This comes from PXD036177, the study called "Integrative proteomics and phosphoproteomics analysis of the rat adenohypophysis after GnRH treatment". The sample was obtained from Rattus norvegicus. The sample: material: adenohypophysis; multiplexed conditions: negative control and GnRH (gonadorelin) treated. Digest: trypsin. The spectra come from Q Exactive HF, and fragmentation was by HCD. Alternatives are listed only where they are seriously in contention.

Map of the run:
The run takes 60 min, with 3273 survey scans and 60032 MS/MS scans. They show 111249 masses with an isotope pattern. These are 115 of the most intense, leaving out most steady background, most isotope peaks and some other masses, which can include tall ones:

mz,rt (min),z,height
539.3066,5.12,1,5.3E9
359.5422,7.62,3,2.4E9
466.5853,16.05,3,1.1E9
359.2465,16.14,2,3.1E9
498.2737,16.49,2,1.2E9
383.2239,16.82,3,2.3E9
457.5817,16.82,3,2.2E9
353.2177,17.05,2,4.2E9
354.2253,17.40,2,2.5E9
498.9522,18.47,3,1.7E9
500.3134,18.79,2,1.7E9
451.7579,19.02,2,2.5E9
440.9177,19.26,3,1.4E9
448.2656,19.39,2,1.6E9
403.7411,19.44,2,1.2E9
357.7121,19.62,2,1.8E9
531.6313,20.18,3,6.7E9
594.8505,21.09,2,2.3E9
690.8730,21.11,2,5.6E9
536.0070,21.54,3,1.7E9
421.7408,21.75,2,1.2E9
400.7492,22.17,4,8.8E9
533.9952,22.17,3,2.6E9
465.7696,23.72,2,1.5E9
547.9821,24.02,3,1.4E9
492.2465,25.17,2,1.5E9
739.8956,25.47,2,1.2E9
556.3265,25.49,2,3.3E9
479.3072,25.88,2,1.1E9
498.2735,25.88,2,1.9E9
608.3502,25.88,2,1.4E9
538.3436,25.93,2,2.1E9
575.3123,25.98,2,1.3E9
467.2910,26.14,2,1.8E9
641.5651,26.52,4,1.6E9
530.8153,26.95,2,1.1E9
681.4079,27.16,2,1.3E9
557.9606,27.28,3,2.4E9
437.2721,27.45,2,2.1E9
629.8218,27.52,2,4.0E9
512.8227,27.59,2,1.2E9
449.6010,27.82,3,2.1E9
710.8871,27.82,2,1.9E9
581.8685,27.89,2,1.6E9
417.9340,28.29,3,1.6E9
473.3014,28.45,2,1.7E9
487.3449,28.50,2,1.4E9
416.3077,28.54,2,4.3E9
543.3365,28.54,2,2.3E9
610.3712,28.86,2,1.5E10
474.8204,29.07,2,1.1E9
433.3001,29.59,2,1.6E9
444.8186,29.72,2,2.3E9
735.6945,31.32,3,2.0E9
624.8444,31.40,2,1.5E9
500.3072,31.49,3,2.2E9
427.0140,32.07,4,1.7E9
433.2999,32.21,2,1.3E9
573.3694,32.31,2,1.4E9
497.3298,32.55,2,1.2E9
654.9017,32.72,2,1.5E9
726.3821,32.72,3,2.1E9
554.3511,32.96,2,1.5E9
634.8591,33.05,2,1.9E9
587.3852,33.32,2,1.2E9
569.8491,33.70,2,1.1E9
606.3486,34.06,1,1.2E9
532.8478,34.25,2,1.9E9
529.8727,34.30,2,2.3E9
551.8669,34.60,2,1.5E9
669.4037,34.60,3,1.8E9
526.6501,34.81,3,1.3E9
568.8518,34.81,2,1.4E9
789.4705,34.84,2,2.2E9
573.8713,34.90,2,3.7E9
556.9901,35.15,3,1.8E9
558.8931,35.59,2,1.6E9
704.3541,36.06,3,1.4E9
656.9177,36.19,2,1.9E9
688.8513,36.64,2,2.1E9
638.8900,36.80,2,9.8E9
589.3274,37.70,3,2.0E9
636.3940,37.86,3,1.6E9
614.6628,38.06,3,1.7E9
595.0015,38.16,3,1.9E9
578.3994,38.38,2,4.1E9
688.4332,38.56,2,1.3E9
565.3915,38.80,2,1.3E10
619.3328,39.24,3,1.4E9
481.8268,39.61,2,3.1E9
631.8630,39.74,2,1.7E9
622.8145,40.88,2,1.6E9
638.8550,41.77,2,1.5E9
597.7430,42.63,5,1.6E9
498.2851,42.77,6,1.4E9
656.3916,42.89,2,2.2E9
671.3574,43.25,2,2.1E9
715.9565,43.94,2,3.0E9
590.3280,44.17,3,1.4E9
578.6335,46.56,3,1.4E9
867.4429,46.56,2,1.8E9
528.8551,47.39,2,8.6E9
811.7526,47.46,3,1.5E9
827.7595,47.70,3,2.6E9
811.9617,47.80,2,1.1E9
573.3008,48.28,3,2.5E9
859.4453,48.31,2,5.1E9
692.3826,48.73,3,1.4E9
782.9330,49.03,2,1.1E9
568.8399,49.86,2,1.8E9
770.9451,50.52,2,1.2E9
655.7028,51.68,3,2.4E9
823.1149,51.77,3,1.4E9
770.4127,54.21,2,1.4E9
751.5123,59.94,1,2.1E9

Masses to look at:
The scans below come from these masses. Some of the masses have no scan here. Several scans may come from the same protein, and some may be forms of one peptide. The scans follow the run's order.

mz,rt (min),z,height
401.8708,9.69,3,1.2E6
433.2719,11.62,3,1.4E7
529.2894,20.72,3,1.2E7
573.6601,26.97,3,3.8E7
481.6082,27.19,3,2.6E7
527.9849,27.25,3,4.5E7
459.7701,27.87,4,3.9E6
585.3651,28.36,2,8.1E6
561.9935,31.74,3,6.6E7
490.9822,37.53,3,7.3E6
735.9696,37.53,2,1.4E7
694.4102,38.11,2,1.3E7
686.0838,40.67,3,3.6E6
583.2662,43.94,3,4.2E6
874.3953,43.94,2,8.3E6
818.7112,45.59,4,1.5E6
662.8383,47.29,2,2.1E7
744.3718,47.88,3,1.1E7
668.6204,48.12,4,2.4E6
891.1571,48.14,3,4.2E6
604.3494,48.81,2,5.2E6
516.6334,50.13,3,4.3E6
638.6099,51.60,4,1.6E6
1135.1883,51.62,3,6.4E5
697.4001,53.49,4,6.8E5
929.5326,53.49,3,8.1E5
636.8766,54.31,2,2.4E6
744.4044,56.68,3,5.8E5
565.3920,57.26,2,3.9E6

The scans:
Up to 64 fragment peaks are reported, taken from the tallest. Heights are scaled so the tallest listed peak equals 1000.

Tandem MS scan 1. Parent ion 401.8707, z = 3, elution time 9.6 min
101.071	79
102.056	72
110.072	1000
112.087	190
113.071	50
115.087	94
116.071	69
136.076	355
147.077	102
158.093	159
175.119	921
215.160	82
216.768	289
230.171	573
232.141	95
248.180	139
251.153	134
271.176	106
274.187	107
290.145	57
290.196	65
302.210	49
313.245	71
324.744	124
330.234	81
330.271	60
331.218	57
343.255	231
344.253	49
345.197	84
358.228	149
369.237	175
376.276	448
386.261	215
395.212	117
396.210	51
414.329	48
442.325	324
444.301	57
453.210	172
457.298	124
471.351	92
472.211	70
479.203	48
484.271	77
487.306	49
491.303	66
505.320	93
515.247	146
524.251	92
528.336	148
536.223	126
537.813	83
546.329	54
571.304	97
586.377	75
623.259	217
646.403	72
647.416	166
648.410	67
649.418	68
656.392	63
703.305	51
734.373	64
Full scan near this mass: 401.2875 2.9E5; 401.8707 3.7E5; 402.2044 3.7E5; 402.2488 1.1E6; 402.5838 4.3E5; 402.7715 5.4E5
Candidates:
1. [TMT6plex]-RDSYYDR (95%)
From: Transformer 2 alpha (Tra2a, A0A8J8Y9E0)
Marked peaks:
* 112.087 = R-NH3 immonium
* 136.076 = Y immonium
* 158.093 = y1-NH3
* 175.119 = y1
* 230.171 = tag ion
* 251.153 = b2++
* 290.145 = y2
* 453.210 = y3
* 484.271 = b2-NH3
* 515.247 = b6++
* 571.304 = b3-NH3
* 703.305 = y5
* 734.373 = b4-NH3

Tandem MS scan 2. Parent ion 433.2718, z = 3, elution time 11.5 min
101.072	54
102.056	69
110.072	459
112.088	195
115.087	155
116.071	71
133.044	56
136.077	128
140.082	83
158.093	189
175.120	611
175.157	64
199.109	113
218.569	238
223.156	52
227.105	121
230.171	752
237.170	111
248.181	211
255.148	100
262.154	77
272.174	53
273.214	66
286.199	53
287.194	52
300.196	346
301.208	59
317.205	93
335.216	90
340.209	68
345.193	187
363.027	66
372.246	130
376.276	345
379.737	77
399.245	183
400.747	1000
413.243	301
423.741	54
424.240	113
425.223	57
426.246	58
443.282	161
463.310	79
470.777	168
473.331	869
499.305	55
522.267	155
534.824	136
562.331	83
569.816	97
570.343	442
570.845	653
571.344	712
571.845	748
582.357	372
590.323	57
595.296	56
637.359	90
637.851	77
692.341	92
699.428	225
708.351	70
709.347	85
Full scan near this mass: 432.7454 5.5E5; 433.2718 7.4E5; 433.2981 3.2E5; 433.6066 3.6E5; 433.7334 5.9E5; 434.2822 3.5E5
Candidates:
1. [TMT6plex]-AAARPEPK[TMT6plex] (99%)
From: LOC691995 protein (6330403K07Rikl, Q2TBJ8)
Marked peaks:
* 102.056 = E immonium
* 112.088 = R-NH3 immonium
* 230.171 = tag ion
* 237.170 = y2++
* 273.214 = a1
* 300.196 = b4++
* 301.208 = b1
* 340.209 = b5-NH3++
* 372.246 = b2
* 376.276 = y1
* 413.243 = b6++
* 443.282 = b3
* 473.331 = y2
* 499.305 = y7++
* 582.357 = b4-NH3
* 699.428 = y4

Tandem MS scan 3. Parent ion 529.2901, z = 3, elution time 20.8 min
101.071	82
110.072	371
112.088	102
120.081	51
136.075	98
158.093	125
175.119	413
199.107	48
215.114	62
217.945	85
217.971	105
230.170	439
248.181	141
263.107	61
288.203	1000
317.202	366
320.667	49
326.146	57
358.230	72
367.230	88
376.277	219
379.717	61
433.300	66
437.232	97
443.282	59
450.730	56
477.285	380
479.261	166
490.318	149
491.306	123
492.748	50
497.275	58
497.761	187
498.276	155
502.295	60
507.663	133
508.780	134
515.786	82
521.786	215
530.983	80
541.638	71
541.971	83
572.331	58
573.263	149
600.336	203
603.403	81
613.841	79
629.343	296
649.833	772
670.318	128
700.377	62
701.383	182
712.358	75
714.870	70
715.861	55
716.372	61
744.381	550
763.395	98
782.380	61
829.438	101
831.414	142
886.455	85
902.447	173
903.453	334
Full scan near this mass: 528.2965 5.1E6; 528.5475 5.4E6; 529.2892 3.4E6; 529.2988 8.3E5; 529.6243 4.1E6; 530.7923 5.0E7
Candidates:
1. [TMT6plex]-NVADATRPEDLR (99%)
From: Serine and arginine rich splicing factor 12 (Srsf12, A0A8I6A854)
Marked peaks:
* 112.088 = R-NH3 immonium
* 158.093 = y1-NH3
* 175.119 = y1
* 230.170 = tag ion
* 288.203 = y2
* 443.282 = b2
* 479.261 = b7++
* 629.343 = b4
* 649.833 = b10++
* 700.377 = b5

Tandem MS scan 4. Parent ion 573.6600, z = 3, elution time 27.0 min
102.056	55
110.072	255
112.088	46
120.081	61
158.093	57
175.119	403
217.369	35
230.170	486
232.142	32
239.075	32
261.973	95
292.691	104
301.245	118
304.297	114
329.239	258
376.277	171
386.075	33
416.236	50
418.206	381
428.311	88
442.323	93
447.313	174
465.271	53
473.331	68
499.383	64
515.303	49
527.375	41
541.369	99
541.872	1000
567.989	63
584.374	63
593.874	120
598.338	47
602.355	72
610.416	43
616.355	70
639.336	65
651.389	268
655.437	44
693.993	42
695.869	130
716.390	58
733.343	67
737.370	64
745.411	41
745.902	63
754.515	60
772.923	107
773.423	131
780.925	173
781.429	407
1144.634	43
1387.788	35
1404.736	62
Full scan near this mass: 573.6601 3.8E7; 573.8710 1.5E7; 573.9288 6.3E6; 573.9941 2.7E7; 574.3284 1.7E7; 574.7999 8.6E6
Candidates:
1. [TMT6plex]-VIC[Carbamidomethyl]NLK[TMT6plex]DNER (99%)
From: Thioredoxin reductase 1, cytoplasmic (Txnrd1, O89049)
Marked peaks:
* 102.056 = E immonium
* 112.088 = R-NH3 immonium
* 158.093 = y1-NH3
* 175.119 = y1
* 230.170 = tag ion
* 301.245 = a1
* 329.239 = b1
* 418.206 = y3
* 442.323 = b2
* 567.989 = p-NH3+++
* 593.874 = b6++
* 602.355 = b3
* 639.336 = y8++
* 651.389 = b7++
* 695.869 = y9++
* 716.390 = b4
* 772.923 = b9++
* 773.423 = b9++ M+1

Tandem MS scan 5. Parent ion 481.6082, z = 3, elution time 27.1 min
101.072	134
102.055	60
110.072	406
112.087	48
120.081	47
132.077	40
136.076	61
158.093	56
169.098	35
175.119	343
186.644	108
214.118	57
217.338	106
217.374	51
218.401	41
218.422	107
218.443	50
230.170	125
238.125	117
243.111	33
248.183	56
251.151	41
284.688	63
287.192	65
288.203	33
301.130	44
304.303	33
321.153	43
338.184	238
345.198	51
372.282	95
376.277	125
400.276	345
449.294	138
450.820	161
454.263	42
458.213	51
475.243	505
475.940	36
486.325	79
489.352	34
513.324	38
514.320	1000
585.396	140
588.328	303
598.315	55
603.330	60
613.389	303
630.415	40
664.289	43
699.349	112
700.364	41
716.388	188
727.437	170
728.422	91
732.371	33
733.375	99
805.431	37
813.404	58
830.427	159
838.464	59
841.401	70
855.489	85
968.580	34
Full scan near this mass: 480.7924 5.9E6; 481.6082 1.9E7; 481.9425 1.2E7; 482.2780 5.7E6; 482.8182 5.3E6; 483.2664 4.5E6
Candidates:
1. [TMT6plex]-GINVNQLHYR (99%)
From: Inositol polyphosphate 5-phosphatase OCRL (Ocrl, D3ZGS3)
Marked peaks:
* 101.072 = Q immonium
* 110.072 = H immonium
* 112.087 = R-NH3 immonium
* 136.076 = Y immonium
* 158.093 = y1-NH3
* 175.119 = y1
* 214.118 = int NV
* 230.170 = tag ion
* 238.125 = y3++
* 243.111 = int NQ
* 251.151 = int LH
* 287.192 = b1
* 301.130 = int HY
* 321.153 = y2-NH3
* 338.184 = y2
* 372.282 = a2
* 400.276 = b2
* 458.213 = y3-NH3
* 475.243 = y3
* 486.325 = a3
* 514.320 = b3
* 585.396 = a4
* 588.328 = y4
* 613.389 = b4
* 716.388 = y5
* 727.437 = b5
* 813.404 = y6-NH3
* 830.427 = y6
* 838.464 = b6-NH3
* 855.489 = b6
* 968.580 = b7

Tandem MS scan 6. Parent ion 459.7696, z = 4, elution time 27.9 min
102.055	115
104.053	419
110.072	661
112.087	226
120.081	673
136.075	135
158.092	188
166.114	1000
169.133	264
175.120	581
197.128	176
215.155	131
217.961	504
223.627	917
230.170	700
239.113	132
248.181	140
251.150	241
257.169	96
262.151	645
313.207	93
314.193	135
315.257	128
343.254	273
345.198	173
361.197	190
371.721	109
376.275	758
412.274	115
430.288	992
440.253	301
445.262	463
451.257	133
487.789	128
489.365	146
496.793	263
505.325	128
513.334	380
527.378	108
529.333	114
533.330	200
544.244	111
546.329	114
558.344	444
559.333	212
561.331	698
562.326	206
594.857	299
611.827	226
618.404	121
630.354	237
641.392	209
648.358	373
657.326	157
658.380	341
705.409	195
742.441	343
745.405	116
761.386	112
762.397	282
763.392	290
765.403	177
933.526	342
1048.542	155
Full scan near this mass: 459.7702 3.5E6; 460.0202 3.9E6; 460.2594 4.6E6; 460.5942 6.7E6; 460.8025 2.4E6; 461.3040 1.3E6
Candidates:
1. [TMT6plex]-ISMSPVLHTQHK[TMT6plex] (99%)
From: Nuclear pore membrane glycoprotein 210 (Nup210, P11654)
Marked peaks:
* 104.053 = M immonium
* 110.072 = H immonium
* 230.170 = tag ion
* 257.169 = y2++
* 315.257 = a1
* 343.254 = b1
* 371.721 = y4++
* 376.275 = y1
* 412.274 = b2-H2O
* 430.288 = b2
* 440.253 = y5++
* 487.789 = y6-H2O++
* 496.793 = y6++
* 513.334 = y2
* 533.330 = a3
* 546.329 = y7++
* 561.331 = b3
* 594.857 = y8++
* 630.354 = b4-H2O
* 641.392 = y3
* 648.358 = b4
* 742.441 = y4
* 745.405 = b5

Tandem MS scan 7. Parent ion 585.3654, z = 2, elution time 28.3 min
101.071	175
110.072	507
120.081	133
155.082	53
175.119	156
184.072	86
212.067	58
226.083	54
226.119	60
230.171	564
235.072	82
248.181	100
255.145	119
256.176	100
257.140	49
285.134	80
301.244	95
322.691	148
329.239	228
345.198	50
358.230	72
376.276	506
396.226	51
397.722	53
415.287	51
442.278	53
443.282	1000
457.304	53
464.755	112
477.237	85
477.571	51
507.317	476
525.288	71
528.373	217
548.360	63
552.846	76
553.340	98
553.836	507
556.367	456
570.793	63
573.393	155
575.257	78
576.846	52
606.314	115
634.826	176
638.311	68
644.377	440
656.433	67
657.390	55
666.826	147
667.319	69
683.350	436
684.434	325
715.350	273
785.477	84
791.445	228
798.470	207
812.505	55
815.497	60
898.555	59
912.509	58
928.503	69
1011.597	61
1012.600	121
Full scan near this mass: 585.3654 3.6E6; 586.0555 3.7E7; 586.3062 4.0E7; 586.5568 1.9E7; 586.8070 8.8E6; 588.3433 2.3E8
Candidates:
1. [TMT6plex]-QVISQLPR (90%)
From: Inositol polyphosphate 5-phosphatase OCRL (Ocrl, D3ZGS3)
Marked peaks:
* 101.071 = Q immonium
* 175.119 = y1
* 230.171 = tag ion
* 255.145 = y2-NH3
* 358.230 = b1
* 457.304 = b2
* 576.846 = p-NH3++
* 785.477 = b5
* 812.505 = y7
* 898.555 = b6

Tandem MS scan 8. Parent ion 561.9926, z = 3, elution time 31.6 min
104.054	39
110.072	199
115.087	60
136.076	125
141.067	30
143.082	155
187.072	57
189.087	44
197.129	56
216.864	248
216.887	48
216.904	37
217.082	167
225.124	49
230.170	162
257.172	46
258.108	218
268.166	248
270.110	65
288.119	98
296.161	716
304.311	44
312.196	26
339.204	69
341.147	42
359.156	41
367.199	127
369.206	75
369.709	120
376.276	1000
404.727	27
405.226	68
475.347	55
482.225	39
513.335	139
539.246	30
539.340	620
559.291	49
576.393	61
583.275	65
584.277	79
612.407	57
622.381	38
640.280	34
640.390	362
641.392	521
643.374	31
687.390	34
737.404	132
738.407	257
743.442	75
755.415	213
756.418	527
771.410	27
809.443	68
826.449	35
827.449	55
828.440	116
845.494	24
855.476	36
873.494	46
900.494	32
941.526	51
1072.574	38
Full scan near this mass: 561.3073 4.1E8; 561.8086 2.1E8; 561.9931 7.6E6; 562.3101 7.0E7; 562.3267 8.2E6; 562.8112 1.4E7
Candidates:
1. [TMT6plex]-ENLGQGIMVHK[TMT6plex] (98%)
From: Epoxide hydrolase 1 (Ephx1, P07687)
Marked peaks:
* 104.054 = M immonium
* 110.072 = H immonium
* 230.170 = tag ion
* 257.172 = y2++
* 376.276 = y1
* 513.335 = y2
* 612.407 = y3
* 743.442 = y4
* 771.410 = b5
* 828.440 = b6
* 941.526 = b7
* 1072.574 = b8

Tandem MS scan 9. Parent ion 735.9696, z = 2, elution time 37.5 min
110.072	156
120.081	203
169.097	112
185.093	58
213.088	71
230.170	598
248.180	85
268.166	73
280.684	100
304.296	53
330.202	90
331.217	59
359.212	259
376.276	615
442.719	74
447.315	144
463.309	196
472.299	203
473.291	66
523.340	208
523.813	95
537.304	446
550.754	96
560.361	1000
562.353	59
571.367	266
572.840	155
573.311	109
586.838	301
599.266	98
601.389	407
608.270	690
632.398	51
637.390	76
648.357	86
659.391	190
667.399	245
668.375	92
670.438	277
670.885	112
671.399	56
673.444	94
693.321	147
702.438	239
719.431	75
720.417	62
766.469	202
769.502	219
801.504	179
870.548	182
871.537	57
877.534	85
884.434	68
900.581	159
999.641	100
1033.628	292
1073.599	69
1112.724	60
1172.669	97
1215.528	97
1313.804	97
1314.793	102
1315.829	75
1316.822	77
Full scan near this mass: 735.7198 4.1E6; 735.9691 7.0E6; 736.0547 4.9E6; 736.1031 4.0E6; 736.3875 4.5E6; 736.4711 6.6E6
Candidates:
1. [TMT6plex]-EIVVVTPQK[TMT6plex] (99%)
From: Nuclear pore membrane glycoprotein 210 (Nup210, P11654)
Marked peaks:
* 230.170 = tag ion
* 331.217 = a1
* 359.212 = b1
* 376.276 = y1
* 472.299 = b2
* 571.367 = b3
* 601.389 = y3
* 670.438 = b4
* 702.438 = y4
* 769.502 = b5
* 801.504 = y5
* 870.548 = b6
* 900.581 = y6
* 999.641 = y7
* 1112.724 = y8
Likely interfering peptide: [TMT6plex]-VHSDSETDDIGFIPSK[TMT6plex] (3+), giving y2 463.309, y3 560.361, y4 673.444, y6 877.534, b6 884.434, b9 1215.528

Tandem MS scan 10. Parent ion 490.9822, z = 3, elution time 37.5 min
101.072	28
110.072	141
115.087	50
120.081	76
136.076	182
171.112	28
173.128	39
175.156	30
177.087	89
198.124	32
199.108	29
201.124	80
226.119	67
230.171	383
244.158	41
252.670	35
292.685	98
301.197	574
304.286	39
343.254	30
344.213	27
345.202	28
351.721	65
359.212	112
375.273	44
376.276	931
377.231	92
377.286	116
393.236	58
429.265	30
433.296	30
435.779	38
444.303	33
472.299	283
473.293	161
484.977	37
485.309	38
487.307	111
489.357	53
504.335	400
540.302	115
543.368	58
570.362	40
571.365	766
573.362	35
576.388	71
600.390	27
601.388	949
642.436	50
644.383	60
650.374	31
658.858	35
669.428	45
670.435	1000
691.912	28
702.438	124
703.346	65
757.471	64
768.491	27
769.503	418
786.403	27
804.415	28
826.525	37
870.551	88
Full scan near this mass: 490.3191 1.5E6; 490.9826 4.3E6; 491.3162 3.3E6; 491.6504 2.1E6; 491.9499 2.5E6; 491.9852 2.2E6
The same neutral mass as scan 9, in a different charge state and at about the same time. Shared peaks include that scan's b2, b3, b4, b5, b6, y1, y3 and y4.
Candidates:
1. [TMT6plex]-EIVVVTPQK[TMT6plex] (99%)
From: Nuclear pore membrane glycoprotein 210 (Nup210, P11654)
Marked peaks:
* 101.072 = Q immonium
* 171.112 = int TP-CO
* 173.128 = int VT-CO
* 198.124 = int PQ-CO
* 199.108 = int TP
* 201.124 = int VT
* 226.119 = int PQ
* 230.171 = tag ion
* 244.158 = y2-NH3++
* 252.670 = y2++
* 292.685 = y3-NH3++
* 301.197 = y3++
* 351.721 = y4++
* 359.212 = b1
* 376.276 = y1
* 444.303 = a2
* 472.299 = b2
* 484.977 = p-H2O+++
* 485.309 = p-NH3+++
* 487.307 = y2-NH3
* 504.335 = y2
* 543.368 = a3
* 571.365 = b3
* 601.388 = y3
* 642.436 = a4
* 670.435 = b4
* 702.438 = y4
* 769.503 = b5
* 870.551 = b6

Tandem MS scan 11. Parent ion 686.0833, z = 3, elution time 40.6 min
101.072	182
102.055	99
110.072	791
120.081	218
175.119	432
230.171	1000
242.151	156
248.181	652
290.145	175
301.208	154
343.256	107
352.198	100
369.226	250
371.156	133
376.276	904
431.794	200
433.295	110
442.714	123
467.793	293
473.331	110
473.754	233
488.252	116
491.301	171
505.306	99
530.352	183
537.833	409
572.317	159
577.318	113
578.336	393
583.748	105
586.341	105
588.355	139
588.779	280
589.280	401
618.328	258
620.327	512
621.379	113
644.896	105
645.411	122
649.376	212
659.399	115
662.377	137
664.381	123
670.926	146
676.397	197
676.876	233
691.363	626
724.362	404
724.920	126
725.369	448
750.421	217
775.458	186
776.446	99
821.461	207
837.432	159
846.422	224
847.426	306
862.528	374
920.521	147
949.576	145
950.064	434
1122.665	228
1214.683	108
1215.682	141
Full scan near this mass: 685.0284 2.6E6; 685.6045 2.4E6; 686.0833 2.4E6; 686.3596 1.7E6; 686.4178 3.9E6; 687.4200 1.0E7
Candidates:
1. [TMT6plex]-AFEK[TMT6plex]PPLVQTQALR (90%)
From: Phosphodiesterase 4D interacting protein (Pde4dip, A0ABK0L5R7)
Marked peaks:
* 101.072 = Q immonium
* 102.055 = E immonium
* 120.081 = F immonium
* 175.119 = y1
* 230.171 = tag ion
* 301.208 = b1
* 467.793 = b4++
* 577.318 = b3
* 588.355 = y5
* 621.379 = b7++
* 670.926 = b8++
* 1122.665 = y10
Likely interfering peptide: [TMT6plex]-EGTTPMLQLQPEEPPR (3+), giving y3 369.226, b4 618.328, y6 724.362, b6 846.422

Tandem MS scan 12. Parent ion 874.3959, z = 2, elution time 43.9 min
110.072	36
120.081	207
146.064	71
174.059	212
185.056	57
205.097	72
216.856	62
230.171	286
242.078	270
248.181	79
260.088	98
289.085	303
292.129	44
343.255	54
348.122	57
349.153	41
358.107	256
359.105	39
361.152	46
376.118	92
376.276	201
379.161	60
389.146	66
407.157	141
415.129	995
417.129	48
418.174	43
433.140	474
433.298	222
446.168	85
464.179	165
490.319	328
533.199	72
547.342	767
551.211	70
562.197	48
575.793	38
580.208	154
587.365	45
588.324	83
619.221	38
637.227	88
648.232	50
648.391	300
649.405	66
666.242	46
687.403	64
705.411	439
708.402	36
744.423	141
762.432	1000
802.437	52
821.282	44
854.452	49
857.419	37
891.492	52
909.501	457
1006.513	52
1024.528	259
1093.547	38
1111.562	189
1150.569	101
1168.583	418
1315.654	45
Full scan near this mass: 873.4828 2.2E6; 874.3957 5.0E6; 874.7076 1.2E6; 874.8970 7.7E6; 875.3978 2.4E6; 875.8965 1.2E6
Candidates:
1. [Acetyl]-MDSGFGSDFGGTGGGK[TMT6plex] (99%)
From: Mitochondrial import inner membrane translocase subunit Tim13 (Timm13, P62076)
Marked peaks:
* 120.081 = F immonium
* 146.064 = a1
* 174.059 = b1
* 205.097 = int GF
* 230.171 = tag ion
* 242.078 = int DSG-H2O
* 260.088 = int DSG
* 289.085 = b2
* 292.129 = int SGF
* 348.122 = a3
* 349.153 = int SGFG
* 358.107 = b3-H2O
* 376.118 = b3
* 376.276 = y1
* 407.157 = int DSGF
* 415.129 = b4-H2O
* 433.140 = b4
* 433.298 = y2
* 490.319 = y3
* 547.342 = y4
* 562.197 = b5-H2O
* 575.793 = y11-H2O++
* 580.208 = b5
* 619.221 = b6-H2O
* 637.227 = b6
* 648.391 = y5
* 687.403 = y6-H2O
* 705.411 = y6
* 744.423 = y7-H2O
* 762.432 = y7
* 821.282 = b8-H2O
* 891.492 = y8-H2O
* 909.501 = y8
* 1006.513 = y9-H2O
* 1024.528 = y9
* 1093.547 = y10-H2O
* 1111.562 = y10
* 1150.569 = y11-H2O
* 1168.583 = y11
* 1315.654 = y12

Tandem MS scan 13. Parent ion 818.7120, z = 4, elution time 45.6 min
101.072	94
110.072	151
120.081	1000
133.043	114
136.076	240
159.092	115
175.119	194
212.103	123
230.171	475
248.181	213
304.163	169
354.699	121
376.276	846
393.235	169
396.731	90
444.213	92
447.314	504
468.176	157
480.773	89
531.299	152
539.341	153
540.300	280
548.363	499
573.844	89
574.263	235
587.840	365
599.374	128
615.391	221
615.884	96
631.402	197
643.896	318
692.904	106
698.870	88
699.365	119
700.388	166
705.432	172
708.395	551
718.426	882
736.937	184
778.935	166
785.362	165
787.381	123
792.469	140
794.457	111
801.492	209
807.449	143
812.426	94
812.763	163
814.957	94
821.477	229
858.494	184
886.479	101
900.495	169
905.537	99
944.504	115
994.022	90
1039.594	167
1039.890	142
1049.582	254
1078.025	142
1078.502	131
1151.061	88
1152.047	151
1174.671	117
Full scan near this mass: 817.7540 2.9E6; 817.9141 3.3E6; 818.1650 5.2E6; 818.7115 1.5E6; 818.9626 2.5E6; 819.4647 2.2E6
Candidates:
1. [TMT6plex]-DK[TMT6plex]EETLPLGDGWWGPGSK[TMT6plex]PSAK[TMT6plex] (99%)
From: Epoxide hydrolase 1 (Ephx1, P07687)
Marked peaks:
* 159.092 = W immonium
* 212.103 = int GPG
* 230.171 = tag ion
* 376.276 = y1
* 447.314 = y2
* 480.773 = b4++
* 531.299 = b5++
* 587.840 = b6++
* 599.374 = int PGSK[TMT6plex]
* 615.391 = y8++
* 631.402 = y4
* 643.896 = y9++
* 692.904 = b8++
* 736.937 = y10++
* 778.935 = b10++
* 807.449 = b11++
* 821.477 = y11-NH3++
* 858.494 = y12++
* 900.495 = b12++
* 944.504 = y14++
* 1049.582 = y16++
* 1174.671 = b6

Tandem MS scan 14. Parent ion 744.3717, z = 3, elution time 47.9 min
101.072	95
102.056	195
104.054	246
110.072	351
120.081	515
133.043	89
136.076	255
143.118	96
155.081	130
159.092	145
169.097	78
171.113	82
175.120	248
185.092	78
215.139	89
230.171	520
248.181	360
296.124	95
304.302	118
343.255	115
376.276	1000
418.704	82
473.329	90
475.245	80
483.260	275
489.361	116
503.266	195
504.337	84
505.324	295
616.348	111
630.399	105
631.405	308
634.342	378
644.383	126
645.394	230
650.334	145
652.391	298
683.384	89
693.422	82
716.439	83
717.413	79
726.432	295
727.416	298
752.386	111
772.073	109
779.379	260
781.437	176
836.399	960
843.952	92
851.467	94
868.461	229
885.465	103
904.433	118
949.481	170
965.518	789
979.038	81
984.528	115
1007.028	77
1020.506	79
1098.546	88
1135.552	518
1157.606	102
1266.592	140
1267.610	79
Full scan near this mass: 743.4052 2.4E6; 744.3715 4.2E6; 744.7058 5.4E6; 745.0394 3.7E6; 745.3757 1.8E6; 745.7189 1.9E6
Candidates:
1. [TMT6plex]-ASDFEGIADMPSEFEK[TMT6plex] (99%)
From: 5'-3' exoribonuclease (Xrn2, A6K799)
Marked peaks:
* 102.056 = E immonium
* 104.054 = M immonium
* 120.081 = F immonium
* 143.118 = int GI-CO
* 171.113 = int GI
* 185.092 = int PS
* 230.171 = tag ion
* 376.276 = y1
* 483.260 = y6++
* 503.266 = b3
* 505.324 = y2
* 650.334 = b4
* 652.391 = y3
* 779.379 = b5
* 781.437 = y4
* 836.399 = b6
* 868.461 = y5
* 949.481 = b7
* 965.518 = y6
* 1020.506 = b8
* 1135.552 = b9
* 1266.592 = b10

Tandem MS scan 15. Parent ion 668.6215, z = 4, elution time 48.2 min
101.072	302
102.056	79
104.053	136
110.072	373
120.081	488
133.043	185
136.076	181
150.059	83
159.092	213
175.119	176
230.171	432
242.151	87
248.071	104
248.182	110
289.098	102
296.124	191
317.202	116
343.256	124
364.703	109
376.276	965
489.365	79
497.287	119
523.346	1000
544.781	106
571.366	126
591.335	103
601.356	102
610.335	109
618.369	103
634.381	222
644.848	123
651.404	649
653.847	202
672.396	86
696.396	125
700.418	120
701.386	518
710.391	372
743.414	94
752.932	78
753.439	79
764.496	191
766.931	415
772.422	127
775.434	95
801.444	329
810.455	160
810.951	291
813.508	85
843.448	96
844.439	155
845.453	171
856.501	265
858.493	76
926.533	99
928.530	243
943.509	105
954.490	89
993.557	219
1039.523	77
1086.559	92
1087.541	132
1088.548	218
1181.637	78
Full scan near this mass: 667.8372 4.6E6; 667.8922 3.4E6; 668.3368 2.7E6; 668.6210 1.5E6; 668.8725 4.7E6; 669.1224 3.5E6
Candidates:
1. [TMT6plex]-EAIEALHPESLISC[Carbamidomethyl]QLQFK[TMT6plex] (99%)
From: Nuclear pore membrane glycoprotein 210 (Nup210, P11654)
Marked peaks:
* 101.072 = Q immonium
* 102.056 = E immonium
* 110.072 = H immonium
* 120.081 = F immonium
* 133.043 = C(cam) immonium
* 230.171 = tag ion
* 242.151 = int QL
* 248.071 = int SC[Carbamidomethyl]
* 289.098 = int C[Carbamidomethyl]Q
* 376.276 = y1
* 497.287 = b7++
* 523.346 = y2
* 610.335 = b9++
* 634.381 = y3-NH3
* 644.848 = b10-H2O++
* 651.404 = y3
* 653.847 = b10++
* 701.386 = b11-H2O++
* 710.391 = b11++
* 743.414 = b5
* 764.496 = y4
* 766.931 = b12++
* 801.444 = b13-H2O++
* 810.455 = b13++
* 810.951 = b13++ M+1
* 856.501 = b6
* 954.490 = b15++
* 993.557 = b7

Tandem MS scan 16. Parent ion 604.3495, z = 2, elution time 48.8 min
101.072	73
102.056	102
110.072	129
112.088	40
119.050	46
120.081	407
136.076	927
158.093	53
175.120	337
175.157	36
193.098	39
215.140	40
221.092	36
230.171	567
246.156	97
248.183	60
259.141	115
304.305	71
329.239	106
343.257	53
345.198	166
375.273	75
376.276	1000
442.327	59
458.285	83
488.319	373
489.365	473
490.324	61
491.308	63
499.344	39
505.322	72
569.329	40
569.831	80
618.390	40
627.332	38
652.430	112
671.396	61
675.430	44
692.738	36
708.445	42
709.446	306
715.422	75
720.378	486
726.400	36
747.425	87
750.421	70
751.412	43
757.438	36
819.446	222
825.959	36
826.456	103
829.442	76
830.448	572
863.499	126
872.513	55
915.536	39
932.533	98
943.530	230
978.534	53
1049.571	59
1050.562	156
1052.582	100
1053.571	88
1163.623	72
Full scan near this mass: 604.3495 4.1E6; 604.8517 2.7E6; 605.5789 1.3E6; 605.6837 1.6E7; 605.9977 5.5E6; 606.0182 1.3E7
Candidates:
1. [TMT6plex]-DIFDVLTR (99%)
From: Myotubularin (Mtm1, Q6AXQ4)
Marked peaks:
* 112.088 = R-NH3 immonium
* 120.081 = F immonium
* 158.093 = y1-NH3
* 175.120 = y1
* 230.171 = tag ion
* 259.141 = y2-NH3
* 345.198 = b1
* 458.285 = b2
* 488.319 = y4
* 720.378 = b4
* 750.421 = y6
* 819.446 = b5
* 863.499 = y7
* 932.533 = b6

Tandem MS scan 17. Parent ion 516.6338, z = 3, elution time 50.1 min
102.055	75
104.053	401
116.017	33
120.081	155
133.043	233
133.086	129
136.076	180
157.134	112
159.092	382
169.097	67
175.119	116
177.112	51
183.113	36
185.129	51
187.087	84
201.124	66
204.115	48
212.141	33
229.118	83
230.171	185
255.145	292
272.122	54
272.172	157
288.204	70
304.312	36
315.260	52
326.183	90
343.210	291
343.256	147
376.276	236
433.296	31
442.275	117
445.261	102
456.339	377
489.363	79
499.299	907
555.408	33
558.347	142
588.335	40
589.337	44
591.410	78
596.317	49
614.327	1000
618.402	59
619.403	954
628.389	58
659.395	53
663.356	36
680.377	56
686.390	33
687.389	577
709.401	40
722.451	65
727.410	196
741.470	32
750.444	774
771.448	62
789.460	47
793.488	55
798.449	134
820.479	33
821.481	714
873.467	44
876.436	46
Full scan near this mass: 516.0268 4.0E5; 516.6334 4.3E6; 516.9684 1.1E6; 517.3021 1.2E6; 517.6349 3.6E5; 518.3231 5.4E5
Candidates:
1. [TMT6plex]-LLYMAIDGVAPR (99%)
From: 5'-3' exoribonuclease (Xrn2, A6K799)
Marked peaks:
* 104.053 = M immonium
* 136.076 = Y immonium
* 157.134 = int AI-CO
* 169.097 = int AP
* 175.119 = y1
* 185.129 = int AI
* 201.124 = int ID-CO
* 229.118 = int ID
* 230.171 = tag ion
* 255.145 = y2-NH3
* 272.122 = int DGV
* 272.172 = y2
* 315.260 = a1
* 326.183 = y3-NH3
* 343.210 = y3
* 343.256 = b1
* 442.275 = y4
* 456.339 = b2
* 499.299 = y5
* 591.410 = a3
* 596.317 = y6-H2O
* 614.327 = y6
* 619.403 = b3
* 709.401 = y7-H2O
* 722.451 = a4
* 727.410 = y7
* 750.444 = b4
* 793.488 = a5
* 798.449 = y8
* 821.481 = b5

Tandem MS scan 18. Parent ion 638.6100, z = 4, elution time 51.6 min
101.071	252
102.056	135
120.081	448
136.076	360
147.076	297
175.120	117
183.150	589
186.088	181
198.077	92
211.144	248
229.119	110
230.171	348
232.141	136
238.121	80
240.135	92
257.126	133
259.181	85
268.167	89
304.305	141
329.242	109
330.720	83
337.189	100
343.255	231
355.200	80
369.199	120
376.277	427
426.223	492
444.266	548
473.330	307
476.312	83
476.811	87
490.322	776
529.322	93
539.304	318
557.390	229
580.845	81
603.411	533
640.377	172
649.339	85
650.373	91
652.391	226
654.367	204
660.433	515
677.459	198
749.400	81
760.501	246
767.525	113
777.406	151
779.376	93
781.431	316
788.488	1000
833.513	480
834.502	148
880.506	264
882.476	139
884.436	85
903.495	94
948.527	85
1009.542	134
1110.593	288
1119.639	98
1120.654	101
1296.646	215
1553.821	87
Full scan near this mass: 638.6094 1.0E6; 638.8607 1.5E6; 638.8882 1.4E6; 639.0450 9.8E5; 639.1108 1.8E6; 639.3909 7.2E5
Candidates: no reliable match

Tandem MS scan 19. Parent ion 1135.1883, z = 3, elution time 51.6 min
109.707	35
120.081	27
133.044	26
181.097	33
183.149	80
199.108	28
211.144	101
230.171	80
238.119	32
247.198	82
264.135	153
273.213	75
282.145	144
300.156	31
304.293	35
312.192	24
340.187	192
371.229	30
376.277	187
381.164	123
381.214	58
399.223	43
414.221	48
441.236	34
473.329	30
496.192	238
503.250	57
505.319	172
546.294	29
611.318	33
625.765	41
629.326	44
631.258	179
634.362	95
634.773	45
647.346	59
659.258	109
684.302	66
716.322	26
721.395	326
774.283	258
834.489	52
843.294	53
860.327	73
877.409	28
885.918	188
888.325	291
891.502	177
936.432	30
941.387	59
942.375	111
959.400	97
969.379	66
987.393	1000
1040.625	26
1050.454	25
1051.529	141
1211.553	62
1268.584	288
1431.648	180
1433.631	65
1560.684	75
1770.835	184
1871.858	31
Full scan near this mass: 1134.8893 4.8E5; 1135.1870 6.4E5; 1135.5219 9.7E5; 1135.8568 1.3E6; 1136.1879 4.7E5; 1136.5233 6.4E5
Candidates:
1. [TMT6plex]-C[Trioxidation]DYDNVPTTVFTPLEYGC[Carbamidomethyl]C[Carbamidomethyl]GLSEEK[TMT6plex] (90%)
From: Thioredoxin reductase 1, cytoplasmic (Txnrd1, O89049)
Marked peaks:
* 120.081 = F immonium
* 133.044 = C(cam) immonium
* 181.097 = int PT-H2O
* 183.149 = int PL-CO
* 199.108 = int PT
* 211.144 = int PL
* 230.171 = tag ion
* 282.145 = int PTT-H2O
* 300.156 = int PTT
* 312.192 = int TPL
* 340.187 = int PLE
* 376.277 = y1
* 381.164 = b1
* 399.223 = int VPTT
* 441.236 = int TPLE
* 496.192 = b2
* 503.250 = int PLEY
* 505.319 = y2
* 546.294 = int PTTVF
* 631.258 = a3
* 634.362 = y3
* 647.346 = int PTTVFT
* 659.258 = b3
* 716.322 = y10++
* 721.395 = y4
* 774.283 = b4
* 860.327 = a5
* 877.409 = y13-NH3++
* 885.918 = y13++
* 888.325 = b5
* 891.502 = y6
* 936.432 = y14++
* 959.400 = a6
* 969.379 = b6-H2O
* 987.393 = b6
* 1051.529 = y7
* 1211.553 = y8
* 1268.584 = y9
* 1431.648 = y10
* 1560.684 = y11
* 1770.835 = y13
* 1871.858 = y14

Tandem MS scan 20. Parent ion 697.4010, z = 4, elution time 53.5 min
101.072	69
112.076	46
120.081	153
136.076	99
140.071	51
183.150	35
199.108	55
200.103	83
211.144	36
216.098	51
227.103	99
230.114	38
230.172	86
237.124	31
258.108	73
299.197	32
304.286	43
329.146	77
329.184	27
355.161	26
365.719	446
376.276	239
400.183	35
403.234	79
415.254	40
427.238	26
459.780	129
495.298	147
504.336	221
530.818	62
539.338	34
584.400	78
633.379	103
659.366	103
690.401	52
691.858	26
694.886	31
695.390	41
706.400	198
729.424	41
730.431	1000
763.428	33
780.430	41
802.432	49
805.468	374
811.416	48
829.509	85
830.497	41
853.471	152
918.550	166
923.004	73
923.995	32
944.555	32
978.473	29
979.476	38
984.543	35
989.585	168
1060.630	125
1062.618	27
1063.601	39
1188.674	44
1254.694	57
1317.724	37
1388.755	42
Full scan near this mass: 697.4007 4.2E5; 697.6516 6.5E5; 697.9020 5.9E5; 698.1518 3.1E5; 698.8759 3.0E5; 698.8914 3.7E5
Candidates:
1. [TMT6plex]-FLSEVLAAQEAQSQLLVPEQK[TMT6plex] (99%)
From: Inositol polyphosphate 5-phosphatase OCRL (Ocrl, D3ZGS3)
Marked peaks:
* 101.072 = Q immonium
* 120.081 = F immonium
* 199.108 = int PE-CO
* 200.103 = int AQ
* 216.098 = int QS
* 227.103 = int PE
* 230.114 = int QE-CO
* 230.172 = tag ion
* 258.108 = int QE
* 329.146 = int AQE
* 329.184 = int SQL
* 355.161 = int PEQ
* 365.719 = y4++
* 376.276 = y1
* 400.183 = int AAQE
* 415.254 = y5++
* 504.336 = y2
* 633.379 = y3
* 706.400 = b4
* 730.431 = y4
* 805.468 = b5
* 829.509 = y5
* 918.550 = b6
* 989.585 = b7
* 1060.630 = b8
* 1188.674 = b9
* 1317.724 = b10
* 1388.755 = b11

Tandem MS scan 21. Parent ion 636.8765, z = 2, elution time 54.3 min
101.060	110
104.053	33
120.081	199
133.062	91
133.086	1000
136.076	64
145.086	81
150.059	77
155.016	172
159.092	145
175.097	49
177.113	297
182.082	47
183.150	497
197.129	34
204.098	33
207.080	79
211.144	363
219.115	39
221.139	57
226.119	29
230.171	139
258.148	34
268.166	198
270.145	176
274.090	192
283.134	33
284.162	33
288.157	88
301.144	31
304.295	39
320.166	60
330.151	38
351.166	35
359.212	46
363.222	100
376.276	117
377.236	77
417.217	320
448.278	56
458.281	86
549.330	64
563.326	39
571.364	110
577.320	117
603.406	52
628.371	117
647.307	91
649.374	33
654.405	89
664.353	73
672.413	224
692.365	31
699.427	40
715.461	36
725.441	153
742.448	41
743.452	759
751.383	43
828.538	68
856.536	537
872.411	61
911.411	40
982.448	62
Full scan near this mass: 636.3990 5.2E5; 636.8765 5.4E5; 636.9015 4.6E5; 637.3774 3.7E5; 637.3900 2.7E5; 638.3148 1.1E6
Candidates:
1. [TMT6plex]-EVLTALPLGM (99%)
From: Nuclear pore membrane glycoprotein 210 (Nup210, P11654)
Marked peaks:
* 104.053 = M immonium
* 150.059 = y1
* 207.080 = y2
* 230.171 = tag ion
* 268.166 = int PLG
* 320.166 = y3
* 359.212 = b1
* 417.217 = y4
* 458.281 = b2
* 571.364 = b3
* 654.405 = b4-H2O
* 672.413 = b4
* 715.461 = a5
* 725.441 = b5-H2O
* 743.452 = b5
* 828.538 = a6
* 856.536 = b6

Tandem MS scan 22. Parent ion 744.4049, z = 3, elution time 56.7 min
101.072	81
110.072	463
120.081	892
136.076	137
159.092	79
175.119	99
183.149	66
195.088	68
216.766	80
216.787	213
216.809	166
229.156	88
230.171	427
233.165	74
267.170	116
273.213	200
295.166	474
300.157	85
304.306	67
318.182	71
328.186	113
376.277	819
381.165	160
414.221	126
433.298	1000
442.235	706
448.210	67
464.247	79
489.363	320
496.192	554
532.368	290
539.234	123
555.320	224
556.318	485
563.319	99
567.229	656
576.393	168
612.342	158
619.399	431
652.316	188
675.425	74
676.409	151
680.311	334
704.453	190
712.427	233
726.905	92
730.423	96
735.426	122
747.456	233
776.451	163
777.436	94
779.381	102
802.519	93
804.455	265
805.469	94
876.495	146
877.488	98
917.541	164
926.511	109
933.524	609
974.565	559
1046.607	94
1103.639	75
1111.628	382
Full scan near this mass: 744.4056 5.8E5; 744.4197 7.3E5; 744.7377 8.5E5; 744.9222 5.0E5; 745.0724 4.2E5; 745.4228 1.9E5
Candidates:
1. [TMT6plex]-C[Trioxidation]DAIVDLIHGIQIVSTTR (90%)
From: Nuclear pore membrane glycoprotein 210 (Nup210, P11654)
Marked peaks:
* 101.072 = Q immonium
* 110.072 = H immonium
* 175.119 = y1
* 230.171 = tag ion
* 300.157 = int DAI
* 328.186 = int IVD
* 381.165 = b1
* 464.247 = y4
* 496.192 = b2
* 539.234 = a3
* 556.318 = y10++
* 563.319 = y5
* 567.229 = b3
* 652.316 = a4
* 676.409 = y6
* 680.311 = b4
* 726.905 = y13++
* 776.451 = y14++
* 779.381 = b5
* 804.455 = y7
* 917.541 = y8
* 974.565 = y9
* 1111.628 = y10

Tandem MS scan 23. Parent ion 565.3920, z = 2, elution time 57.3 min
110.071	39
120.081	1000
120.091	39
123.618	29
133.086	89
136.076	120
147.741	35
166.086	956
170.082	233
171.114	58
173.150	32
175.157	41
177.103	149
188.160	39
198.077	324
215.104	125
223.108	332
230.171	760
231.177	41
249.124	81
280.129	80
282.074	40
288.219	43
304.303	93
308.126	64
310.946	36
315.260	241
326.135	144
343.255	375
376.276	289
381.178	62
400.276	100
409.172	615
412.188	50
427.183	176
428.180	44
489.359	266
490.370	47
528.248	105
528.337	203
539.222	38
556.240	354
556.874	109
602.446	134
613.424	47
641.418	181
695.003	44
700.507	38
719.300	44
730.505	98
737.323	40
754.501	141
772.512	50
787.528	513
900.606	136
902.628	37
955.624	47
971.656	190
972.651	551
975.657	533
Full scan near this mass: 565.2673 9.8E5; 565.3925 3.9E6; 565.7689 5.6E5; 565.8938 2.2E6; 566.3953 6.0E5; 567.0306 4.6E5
Candidates: no peptide assigned

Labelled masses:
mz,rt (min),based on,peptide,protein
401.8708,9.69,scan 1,[TMT6plex]-RDSYYDR,Tra2a
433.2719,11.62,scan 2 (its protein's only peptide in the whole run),[TMT6plex]-AAARPEPK[TMT6plex],LOC691995 protein (Q2TBJ8) (rests on one peptide)
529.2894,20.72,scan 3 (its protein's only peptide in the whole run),[TMT6plex]-NVADATRPEDLR,Srsf12 (rests on one peptide)
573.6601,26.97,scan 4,[TMT6plex]-VIC[Carbamidomethyl]NLK[TMT6plex]DNER,Txnrd1
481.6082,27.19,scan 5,[TMT6plex]-GINVNQLHYR,Ocrl
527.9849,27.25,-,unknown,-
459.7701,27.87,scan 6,[TMT6plex]-ISMSPVLHTQHK[TMT6plex],Nup210
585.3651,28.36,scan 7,[TMT6plex]-QVISQLPR,Ocrl
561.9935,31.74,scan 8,[TMT6plex]-ENLGQGIMVHK[TMT6plex],Ephx1
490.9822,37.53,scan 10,[TMT6plex]-EIVVVTPQK[TMT6plex],Nup210
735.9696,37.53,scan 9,[TMT6plex]-EIVVVTPQK[TMT6plex],Nup210
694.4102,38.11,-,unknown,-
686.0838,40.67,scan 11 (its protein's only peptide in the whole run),[TMT6plex]-AFEK[TMT6plex]PPLVQTQALR,Pde4dip (rests on one peptide)
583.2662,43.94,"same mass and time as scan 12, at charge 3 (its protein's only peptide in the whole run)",[Acetyl]-MDSGFGSDFGGTGGGK[TMT6plex],Timm13 (rests on one peptide)
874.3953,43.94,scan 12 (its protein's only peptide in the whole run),[Acetyl]-MDSGFGSDFGGTGGGK[TMT6plex],Timm13 (rests on one peptide)
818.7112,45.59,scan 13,[TMT6plex]-DK[TMT6plex]EETLPLGDGWWGPGSK[TMT6plex]PSAK[TMT6plex],Ephx1
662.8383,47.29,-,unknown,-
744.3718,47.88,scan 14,[TMT6plex]-ASDFEGIADMPSEFEK[TMT6plex],Xrn2
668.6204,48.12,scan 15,[TMT6plex]-EAIEALHPESLISC[Carbamidomethyl]QLQFK[TMT6plex],Nup210
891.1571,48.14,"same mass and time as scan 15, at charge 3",[TMT6plex]-EAIEALHPESLISC[Carbamidomethyl]QLQFK[TMT6plex],Nup210
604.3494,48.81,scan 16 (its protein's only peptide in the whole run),[TMT6plex]-DIFDVLTR,Mtm1 (rests on one peptide)
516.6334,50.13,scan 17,[TMT6plex]-LLYMAIDGVAPR,Xrn2
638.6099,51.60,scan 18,unknown,-
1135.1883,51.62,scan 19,[TMT6plex]-C[Trioxidation]DYDNVPTTVFTPLEYGC[Carbamidomethyl]C[Carbamidomethyl]GLSEEK[TMT6plex],Txnrd1
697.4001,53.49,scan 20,[TMT6plex]-FLSEVLAAQEAQSQLLVPEQK[TMT6plex],Ocrl
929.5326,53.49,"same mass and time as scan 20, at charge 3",[TMT6plex]-FLSEVLAAQEAQSQLLVPEQK[TMT6plex],Ocrl
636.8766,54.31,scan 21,[TMT6plex]-EVLTALPLGM,Nup210
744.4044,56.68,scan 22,[TMT6plex]-C[Trioxidation]DAIVDLIHGIQIVSTTR,Nup210
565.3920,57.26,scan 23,unknown,-

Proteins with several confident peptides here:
- Scans 4 and 19: 2 peptides of Thioredoxin reductase 1, cytoplasmic (Txnrd1, O89049). These scans cover residues 365-389 and 425-434 of its 499 residues.
- Scans 5, 7 and 20: 3 peptides of Inositol polyphosphate 5-phosphatase OCRL (Ocrl, D3ZGS3). These scans cover residues 110-130, 506-515 and 824-831 of its 902 residues.
- Scans 6, 9, 10, 15, 21 and 22: 5 peptides of Nuclear pore membrane glycoprotein 210 (Nup210, P11654). These scans cover residues 109-126, 1379-1400, 1548-1556 and 1598-1616 of its 1886 residues.
- Scans 8 and 13: 2 peptides of Epoxide hydrolase 1 (Ephx1, P07687). These scans cover residues 22-43 and 376-386 of its 455 residues.
- Scans 14 and 17: 2 peptides of 5'-3' exoribonuclease (Xrn2, A6K799). These scans cover residues 97-108 and 572-587 of its 951 residues.